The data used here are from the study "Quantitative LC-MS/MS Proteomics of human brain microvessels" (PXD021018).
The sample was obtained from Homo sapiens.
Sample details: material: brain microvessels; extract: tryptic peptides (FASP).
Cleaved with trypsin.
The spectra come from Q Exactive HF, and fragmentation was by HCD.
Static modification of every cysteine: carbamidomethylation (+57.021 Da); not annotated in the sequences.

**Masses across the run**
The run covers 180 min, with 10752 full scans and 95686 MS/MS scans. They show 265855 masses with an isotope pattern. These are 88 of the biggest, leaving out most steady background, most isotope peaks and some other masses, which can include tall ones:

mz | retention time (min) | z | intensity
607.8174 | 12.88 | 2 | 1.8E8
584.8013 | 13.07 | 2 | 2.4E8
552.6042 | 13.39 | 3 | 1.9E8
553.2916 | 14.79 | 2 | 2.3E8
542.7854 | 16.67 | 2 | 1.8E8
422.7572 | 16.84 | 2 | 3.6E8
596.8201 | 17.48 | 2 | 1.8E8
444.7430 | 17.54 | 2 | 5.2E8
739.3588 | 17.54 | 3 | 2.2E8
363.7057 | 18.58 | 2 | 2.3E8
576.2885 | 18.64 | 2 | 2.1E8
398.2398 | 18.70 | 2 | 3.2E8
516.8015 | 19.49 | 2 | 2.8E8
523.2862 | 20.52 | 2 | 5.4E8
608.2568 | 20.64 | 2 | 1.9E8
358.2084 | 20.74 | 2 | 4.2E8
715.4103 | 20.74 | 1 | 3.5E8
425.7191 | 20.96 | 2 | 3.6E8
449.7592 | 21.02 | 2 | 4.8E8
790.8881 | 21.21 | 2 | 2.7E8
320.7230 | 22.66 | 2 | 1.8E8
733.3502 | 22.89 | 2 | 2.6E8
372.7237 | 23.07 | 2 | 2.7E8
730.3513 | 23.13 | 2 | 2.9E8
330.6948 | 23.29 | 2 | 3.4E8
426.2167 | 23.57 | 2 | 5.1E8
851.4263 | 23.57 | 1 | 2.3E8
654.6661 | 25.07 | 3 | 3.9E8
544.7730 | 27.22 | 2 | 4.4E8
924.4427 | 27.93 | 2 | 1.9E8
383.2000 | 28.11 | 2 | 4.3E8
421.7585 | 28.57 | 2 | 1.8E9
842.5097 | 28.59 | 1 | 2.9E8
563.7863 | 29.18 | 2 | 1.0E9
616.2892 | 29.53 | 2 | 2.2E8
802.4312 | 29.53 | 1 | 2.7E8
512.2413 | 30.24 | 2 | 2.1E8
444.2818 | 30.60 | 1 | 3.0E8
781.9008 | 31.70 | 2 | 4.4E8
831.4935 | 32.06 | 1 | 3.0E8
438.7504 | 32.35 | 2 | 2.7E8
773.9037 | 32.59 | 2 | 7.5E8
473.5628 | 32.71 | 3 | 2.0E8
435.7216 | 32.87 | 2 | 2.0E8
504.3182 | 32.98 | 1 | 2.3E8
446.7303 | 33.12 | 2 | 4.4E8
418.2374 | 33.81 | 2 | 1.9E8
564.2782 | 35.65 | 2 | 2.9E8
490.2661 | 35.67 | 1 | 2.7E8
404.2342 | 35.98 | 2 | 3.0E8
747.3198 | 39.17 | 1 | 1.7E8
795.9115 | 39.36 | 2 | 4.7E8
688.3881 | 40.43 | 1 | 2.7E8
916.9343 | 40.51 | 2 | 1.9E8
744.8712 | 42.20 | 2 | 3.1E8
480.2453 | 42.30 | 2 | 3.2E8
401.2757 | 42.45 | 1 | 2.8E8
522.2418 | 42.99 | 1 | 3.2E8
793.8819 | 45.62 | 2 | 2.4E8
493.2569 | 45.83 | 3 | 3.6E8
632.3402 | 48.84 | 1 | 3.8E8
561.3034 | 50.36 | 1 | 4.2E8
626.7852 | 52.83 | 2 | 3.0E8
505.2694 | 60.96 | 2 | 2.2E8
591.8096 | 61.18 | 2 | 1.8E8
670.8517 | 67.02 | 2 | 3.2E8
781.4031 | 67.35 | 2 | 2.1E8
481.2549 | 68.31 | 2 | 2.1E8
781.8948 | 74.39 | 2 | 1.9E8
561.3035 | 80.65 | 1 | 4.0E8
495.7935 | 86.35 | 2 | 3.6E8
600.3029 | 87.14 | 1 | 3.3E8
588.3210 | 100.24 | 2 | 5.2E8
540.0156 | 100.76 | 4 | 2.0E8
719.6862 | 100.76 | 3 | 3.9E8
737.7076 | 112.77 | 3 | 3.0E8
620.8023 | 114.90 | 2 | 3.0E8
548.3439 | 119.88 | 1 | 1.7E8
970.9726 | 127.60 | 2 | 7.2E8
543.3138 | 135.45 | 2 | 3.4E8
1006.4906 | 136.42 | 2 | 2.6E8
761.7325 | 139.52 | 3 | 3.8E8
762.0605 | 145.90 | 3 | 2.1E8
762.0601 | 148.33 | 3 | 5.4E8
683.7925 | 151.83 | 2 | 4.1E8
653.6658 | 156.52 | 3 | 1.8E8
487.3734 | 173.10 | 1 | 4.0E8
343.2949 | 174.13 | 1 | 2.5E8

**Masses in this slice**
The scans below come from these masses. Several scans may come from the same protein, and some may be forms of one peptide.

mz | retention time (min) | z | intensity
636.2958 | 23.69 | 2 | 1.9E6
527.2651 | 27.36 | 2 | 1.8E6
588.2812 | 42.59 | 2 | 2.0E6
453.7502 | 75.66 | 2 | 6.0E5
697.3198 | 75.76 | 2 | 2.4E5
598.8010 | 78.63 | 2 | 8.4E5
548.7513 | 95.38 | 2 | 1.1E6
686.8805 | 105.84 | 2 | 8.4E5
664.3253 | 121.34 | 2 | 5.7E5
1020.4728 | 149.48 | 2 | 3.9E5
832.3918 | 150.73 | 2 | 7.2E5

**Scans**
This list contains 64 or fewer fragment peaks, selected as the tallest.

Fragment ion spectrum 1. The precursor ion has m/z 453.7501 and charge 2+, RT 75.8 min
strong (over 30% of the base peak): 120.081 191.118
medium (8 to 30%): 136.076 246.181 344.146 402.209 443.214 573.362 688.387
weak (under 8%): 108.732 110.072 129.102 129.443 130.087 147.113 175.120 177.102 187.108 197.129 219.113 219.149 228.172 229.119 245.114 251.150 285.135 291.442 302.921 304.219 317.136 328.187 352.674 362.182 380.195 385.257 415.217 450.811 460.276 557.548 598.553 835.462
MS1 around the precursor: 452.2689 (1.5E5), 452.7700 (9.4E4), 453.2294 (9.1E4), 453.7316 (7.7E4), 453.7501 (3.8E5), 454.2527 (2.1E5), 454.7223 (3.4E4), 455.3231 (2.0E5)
Ion assignments: 120.081 immonium F | 129.102 y1-H2O | 130.087 y1-NH3 | 147.113 y1 | 191.118 a2 | 219.113 b2 | 228.172 y2-H2O | 229.119 internal DL | 246.181 y2 | 328.187 internal LDV | 344.146 internal DLD | 443.214 internal DLDV | 460.276 y4 | 573.362 y5 | 688.387 y6 | 835.462 y7
Candidate: AFDLDVVK
Match probability: 0.99

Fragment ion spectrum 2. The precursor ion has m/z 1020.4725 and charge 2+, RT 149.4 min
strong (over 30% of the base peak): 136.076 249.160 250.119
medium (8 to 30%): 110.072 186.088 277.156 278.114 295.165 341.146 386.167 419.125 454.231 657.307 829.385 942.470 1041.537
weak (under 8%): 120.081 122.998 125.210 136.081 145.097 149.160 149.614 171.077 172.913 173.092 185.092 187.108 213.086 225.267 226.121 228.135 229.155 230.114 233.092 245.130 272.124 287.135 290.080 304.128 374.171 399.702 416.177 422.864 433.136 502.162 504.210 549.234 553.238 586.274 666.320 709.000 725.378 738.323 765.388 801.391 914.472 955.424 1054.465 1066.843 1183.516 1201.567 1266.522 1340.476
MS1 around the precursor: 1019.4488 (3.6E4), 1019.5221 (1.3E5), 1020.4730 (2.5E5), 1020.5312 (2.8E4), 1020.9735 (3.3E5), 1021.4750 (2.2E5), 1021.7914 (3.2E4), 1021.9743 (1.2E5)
Ion assignments: 110.072 immonium H | 136.076 immonium Y | 145.097 internal TA-CO | 173.092 internal TA | 186.088 internal AN | 249.160 a2 | 250.119 internal NY-CO | 277.156 b2 | 278.114 internal NY | 287.135 internal TAN | 290.080 internal CE | 295.165 y2 | 416.177 internal SDNV | 419.125 internal CEE | 801.391 a7 | 829.385 b7 | 914.472 a8 | 942.470 b8 | 1041.537 b9 | 1201.567 b10
Candidate: YLSDNVHLVCEETANYL
Match probability: 0.75

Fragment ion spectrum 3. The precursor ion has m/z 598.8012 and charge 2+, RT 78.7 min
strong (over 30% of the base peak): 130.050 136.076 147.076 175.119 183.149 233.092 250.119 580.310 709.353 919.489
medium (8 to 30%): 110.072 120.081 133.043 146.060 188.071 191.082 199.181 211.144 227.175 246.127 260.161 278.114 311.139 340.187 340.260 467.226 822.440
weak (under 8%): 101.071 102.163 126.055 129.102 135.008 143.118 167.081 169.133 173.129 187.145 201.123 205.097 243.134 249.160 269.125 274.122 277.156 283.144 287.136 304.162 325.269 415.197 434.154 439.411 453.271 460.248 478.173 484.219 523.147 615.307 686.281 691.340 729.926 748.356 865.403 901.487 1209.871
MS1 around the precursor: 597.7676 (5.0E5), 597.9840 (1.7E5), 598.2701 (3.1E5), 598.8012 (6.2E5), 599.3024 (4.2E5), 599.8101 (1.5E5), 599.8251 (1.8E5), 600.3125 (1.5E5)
Ion assignments: 136.076 immonium Y | 175.119 y1 | 183.149 internal PL-CO | 211.144 internal PL | 243.134 internal LE | 249.160 internal LY-CO | 250.119 a2 | 277.156 internal LY | 278.114 b2 | 287.136 y2-NH3 | 304.162 y2 | 340.187 internal PLE | 453.271 internal PLEL | 460.248 y7²⁺ | 467.226 y3 | 580.310 y4 | 691.340 y5-H2O | 709.353 y5 | 822.440 y6 | 901.487 y7-H2O | 919.489 y7
Candidate: NYPLELYER
Match probability: 0.99

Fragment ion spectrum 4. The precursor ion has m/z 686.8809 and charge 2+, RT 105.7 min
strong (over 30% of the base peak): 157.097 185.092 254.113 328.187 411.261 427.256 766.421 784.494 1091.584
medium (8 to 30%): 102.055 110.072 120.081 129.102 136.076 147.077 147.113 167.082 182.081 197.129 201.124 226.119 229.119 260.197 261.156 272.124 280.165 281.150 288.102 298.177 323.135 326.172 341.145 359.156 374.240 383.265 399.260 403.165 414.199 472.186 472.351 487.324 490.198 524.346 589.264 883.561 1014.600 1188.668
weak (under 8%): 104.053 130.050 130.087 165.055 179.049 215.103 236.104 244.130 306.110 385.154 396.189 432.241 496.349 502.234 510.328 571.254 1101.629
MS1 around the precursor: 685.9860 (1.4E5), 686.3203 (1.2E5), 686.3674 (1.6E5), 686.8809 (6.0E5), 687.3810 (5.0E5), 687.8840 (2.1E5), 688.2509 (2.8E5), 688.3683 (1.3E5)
Ion assignments: 104.053 immonium M | 129.102 y1-H2O | 130.087 y1-NH3 | 147.113 y1 | 157.097 a2 | 167.082 b2-H2O | 185.092 b2 | 197.129 internal VP | 201.124 internal SI | 244.130 a3 | 254.113 b3-H2O | 261.156 y2 | 272.124 b3 | 280.165 internal PSI-H2O | 288.102 internal SSM-H2O | 298.177 internal PSI | 306.110 internal SSM | 341.145 b4-H2O | 359.156 b4 | 374.240 y3 | 403.165 internal PSSM | 411.261 internal PSIL | 472.186 b5-H2O | 487.324 y4 | 490.198 b5 | 502.234 internal PSSMV | 524.346 internal PSILI | 571.254 b6-H2O | 589.264 b6 | 784.494 y7 | 883.561 y8 | 1014.600 y9 | 1101.629 y10 | 1188.668 y11
Candidate: SPSSMVPSILINK
Match probability: 0.99

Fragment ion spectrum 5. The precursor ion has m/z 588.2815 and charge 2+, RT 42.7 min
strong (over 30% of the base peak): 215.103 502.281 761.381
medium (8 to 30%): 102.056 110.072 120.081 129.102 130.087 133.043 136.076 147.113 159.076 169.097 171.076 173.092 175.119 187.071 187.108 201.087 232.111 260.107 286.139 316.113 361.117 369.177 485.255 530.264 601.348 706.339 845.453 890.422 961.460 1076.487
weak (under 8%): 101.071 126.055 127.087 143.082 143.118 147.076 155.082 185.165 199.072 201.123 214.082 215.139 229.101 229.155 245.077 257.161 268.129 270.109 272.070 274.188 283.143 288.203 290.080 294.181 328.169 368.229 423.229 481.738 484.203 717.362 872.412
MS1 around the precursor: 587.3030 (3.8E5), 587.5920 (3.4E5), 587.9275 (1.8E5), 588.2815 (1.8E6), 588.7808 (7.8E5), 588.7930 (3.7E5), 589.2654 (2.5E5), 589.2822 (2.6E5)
Ion assignments: 102.056 immonium E | 133.043 immonium C(cam) | 159.076 internal DA-CO | 173.092 internal AE-CO | 175.119 y1 | 187.071 internal DA | 187.108 a2 | 201.087 internal AE | 215.103 b2 | 229.101 internal PM | 232.111 internal CV-CO | 257.161 y2-NH3 | 260.107 internal CV | 268.129 b3-H2O | 272.070 internal EC-H2O | 274.188 y2 | 286.139 b3 | 290.080 internal EC | 316.113 internal DAE | 328.169 internal VPM | 361.117 internal AEC | 485.255 y4-NH3 | 502.281 y4 | 601.348 y5 | 761.381 y6 | 872.412 y7-H2O | 890.422 y7 | 961.460 y8 | 1076.487 y9
Candidate: VDAECVPMVR
Match probability: 0.99

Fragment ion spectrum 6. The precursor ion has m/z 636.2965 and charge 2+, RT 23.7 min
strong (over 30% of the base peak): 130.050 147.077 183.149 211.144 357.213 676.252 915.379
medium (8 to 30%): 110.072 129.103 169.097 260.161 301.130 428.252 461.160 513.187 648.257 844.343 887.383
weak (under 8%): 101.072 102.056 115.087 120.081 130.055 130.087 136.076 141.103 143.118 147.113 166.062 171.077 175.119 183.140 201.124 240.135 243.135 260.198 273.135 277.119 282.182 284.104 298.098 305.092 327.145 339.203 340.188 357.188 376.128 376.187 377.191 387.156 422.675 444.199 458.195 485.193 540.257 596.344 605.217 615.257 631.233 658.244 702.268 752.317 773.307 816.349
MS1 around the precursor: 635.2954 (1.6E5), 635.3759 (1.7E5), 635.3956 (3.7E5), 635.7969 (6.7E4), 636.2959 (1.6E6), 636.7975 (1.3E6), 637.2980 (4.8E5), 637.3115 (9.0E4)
Ion assignments: 101.072 immonium Q | 110.072 immonium H | 130.050 y1-NH3 | 136.076 immonium Y | 141.103 internal AP-CO | 147.077 y1 | 169.097 internal AP | 183.149 internal PL-CO | 211.144 internal PL | 240.135 internal APA | 243.135 y2-NH3 | 260.161 y2 | 273.135 a2 | 282.182 internal APL | 298.098 internal HC | 301.130 b2 | 305.092 internal CSG | 339.203 y3-H2O | 340.188 y3-NH3 | 357.213 y3 | 376.128 internal CSGA | 387.156 b7²⁺ | 422.675 b8²⁺ | 428.252 y4 | 458.195 b9²⁺ | 461.160 b3 | 596.344 y6 | 605.217 b5 | 648.257 a6 | 658.244 b6-H2O | 676.252 b6 | 773.307 b7 | 816.349 a8 | 844.343 b8 | 887.383 a9 | 915.379 b9
Candidate: YHCSGAPAAPLQ
Match probability: 0.99

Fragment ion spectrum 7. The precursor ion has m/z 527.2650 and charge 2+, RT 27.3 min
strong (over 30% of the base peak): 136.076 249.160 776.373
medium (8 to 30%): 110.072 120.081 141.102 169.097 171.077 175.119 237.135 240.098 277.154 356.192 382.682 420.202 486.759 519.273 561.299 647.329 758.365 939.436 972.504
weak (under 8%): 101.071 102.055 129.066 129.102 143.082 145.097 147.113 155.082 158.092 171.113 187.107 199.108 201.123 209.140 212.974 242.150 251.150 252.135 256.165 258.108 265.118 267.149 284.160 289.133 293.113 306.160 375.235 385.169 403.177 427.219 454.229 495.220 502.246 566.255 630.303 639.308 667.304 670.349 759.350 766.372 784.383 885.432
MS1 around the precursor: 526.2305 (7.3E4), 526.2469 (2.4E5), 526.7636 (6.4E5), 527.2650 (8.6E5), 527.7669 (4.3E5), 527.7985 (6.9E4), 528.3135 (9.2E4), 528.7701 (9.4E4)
Ion assignments: 102.055 y1-H2O | 110.072 immonium H | 141.102 a2 | 169.097 b2 | 201.123 y2-H2O | 242.150 a3 | 252.135 b3-H2O | 356.192 y3 | 766.372 y7-H2O | 784.383 y7 | 885.432 y8
Candidate: APTADEIHVT
Match probability: 0.55

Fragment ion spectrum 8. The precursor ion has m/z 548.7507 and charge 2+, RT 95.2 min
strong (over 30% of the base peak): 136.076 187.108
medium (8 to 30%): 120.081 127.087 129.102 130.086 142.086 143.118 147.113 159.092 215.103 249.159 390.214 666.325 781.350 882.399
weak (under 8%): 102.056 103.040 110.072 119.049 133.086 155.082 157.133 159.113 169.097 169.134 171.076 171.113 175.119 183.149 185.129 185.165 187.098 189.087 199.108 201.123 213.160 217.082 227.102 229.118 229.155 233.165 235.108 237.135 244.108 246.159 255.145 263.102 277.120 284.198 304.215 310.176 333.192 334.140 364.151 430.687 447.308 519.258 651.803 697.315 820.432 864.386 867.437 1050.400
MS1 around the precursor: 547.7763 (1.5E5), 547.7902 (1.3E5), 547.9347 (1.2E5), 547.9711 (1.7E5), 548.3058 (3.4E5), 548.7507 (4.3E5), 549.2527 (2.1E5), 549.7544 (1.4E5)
Ion assignments: 102.056 immonium E | 120.081 immonium F | 129.102 y1-H2O | 130.086 y1-NH3 | 147.113 y1 | 159.092 immonium W | 187.108 a2 | 189.087 internal TD-CO | 201.123 internal VT | 215.103 b2 | 217.082 internal TD | 235.108 internal DF-CO | 244.108 internal GW | 263.102 internal DF | 277.120 internal FE | 333.192 y2 | 334.140 internal FEG | 364.151 internal TDF | 390.214 y3 | 519.258 y4 | 666.325 y5 | 781.350 y6 | 864.386 y7-H2O | 882.399 y7
Candidate: DVTDFEGWK
Match probability: 0.99

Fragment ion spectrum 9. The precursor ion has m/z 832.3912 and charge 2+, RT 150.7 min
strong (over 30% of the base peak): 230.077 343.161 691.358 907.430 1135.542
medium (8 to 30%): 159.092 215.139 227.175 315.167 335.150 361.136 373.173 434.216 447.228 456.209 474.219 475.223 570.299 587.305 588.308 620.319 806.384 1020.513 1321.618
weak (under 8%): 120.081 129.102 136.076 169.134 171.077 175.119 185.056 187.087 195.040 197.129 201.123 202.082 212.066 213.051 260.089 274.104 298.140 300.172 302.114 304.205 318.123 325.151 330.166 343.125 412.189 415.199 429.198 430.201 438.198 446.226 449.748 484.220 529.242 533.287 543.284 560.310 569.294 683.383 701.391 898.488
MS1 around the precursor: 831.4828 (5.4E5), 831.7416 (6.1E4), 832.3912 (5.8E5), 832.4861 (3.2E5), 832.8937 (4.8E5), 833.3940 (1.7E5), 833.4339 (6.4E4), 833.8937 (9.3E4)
Ion assignments: 159.092 immonium W | 175.119 y1 | 197.129 internal LT-H2O | 202.082 a2 | 212.066 b2-H2O | 213.051 b2-NH3 | 215.139 internal LT | 230.077 b2 | 274.104 internal DAS | 300.172 internal LW | 302.114 internal WD | 315.167 a3 | 318.123 y2-NH3 | 325.151 b3-H2O | 330.166 internal DLT | 335.150 y2 | 343.161 b3 | 373.173 internal DASV | 415.199 internal LWD | 434.216 y3 | 529.242 b4 | 533.287 y4 | 620.319 y5 | 691.358 y6 | 806.384 y7 | 907.430 y8 | 1020.513 y9 | 1135.542 y10 | 1321.618 y11
Candidate: DNLWDLTDASVVCR
Match probability: 0.99

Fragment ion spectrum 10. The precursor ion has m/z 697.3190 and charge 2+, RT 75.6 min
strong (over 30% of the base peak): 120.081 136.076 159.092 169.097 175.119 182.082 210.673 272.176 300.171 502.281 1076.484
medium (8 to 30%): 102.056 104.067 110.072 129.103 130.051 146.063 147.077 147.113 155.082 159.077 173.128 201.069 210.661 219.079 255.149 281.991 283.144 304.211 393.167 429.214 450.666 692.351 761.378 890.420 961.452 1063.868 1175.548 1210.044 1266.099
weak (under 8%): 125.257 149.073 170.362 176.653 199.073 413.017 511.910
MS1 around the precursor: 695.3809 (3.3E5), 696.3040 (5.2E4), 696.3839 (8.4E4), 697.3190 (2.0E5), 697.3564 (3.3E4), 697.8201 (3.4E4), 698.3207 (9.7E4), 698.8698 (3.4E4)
Relative to scan 5, this peptide measures about 218.07 Da heavier. The peaks in common include scan 5's y1, y4, y6, y7, y8 and y9.
Ion assignments: 102.056 immonium E | 175.119 y1 | 201.069 b2-H2O | 219.079 b2 | 502.281 y4 | 761.378 y6 | 890.420 y7 | 961.452 y8 | 1076.484 y9 | 1175.548 y10
Candidate: MSVDAECVPMVR
Match probability: 0.99

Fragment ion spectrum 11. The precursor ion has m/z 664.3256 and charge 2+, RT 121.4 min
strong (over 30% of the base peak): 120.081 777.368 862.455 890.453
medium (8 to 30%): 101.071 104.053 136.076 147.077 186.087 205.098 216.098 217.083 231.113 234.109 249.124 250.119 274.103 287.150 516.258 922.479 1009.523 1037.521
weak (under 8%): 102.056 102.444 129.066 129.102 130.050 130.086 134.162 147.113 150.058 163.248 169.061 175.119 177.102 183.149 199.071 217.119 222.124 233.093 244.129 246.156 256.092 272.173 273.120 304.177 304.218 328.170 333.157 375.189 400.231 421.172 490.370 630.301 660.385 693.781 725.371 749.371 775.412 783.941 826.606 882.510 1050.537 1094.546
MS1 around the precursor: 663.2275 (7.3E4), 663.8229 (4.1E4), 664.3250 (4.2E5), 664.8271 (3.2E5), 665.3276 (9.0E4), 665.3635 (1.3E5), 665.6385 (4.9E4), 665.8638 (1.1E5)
Ion assignments: 101.071 immonium Q | 120.081 immonium F | 129.066 y1-H2O | 130.050 y1-NH3 | 136.076 immonium Y | 147.077 y1 | 244.129 y2 | 250.119 a2 | 400.231 y3 | 660.385 y5 | 775.412 y6 | 922.479 y7 | 1050.537 y8
Candidate: NYQFDFLRPQ
Match probability: 0.90

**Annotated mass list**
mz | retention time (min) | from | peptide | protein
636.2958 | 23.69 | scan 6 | YHCSGAPAAPLQ | CAMK2G
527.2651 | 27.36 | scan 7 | APTADEIHVT (uncertain) | PRKCG, if the peptide is right
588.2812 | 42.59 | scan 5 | VDAECVPMVR | LGALS3BP
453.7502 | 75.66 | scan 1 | AFDLDVVK | SF3A1
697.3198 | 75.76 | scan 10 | MSVDAECVPMVR | LGALS3BP
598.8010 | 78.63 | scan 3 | NYPLELYER | PRKCG
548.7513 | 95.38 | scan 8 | DVTDFEGWK | LGALS3BP
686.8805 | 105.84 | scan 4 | SPSSMVPSILINK | GGT5
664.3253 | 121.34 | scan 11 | NYQFDFLRPQ | SF3A1
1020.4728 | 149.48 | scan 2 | YLSDNVHLVCEETANYL (uncertain) | CDC37, if the peptide is right
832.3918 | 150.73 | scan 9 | DNLWDLTDASVVCR | LGALS3BP

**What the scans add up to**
- Scans 1 and 11: 2 peptides of Splicing factor 3A subunit 1 (SF3A1, Q15459). These scans cover residues 161-168 and 192-201 of its 793 residues.
- Scans 5, 8, 9 and 10: 4 peptides of Galectin-3-binding protein (LGALS3BP, Q08380). These scans cover residues 50-63, 195-206 and 533-541 of its 585 residues.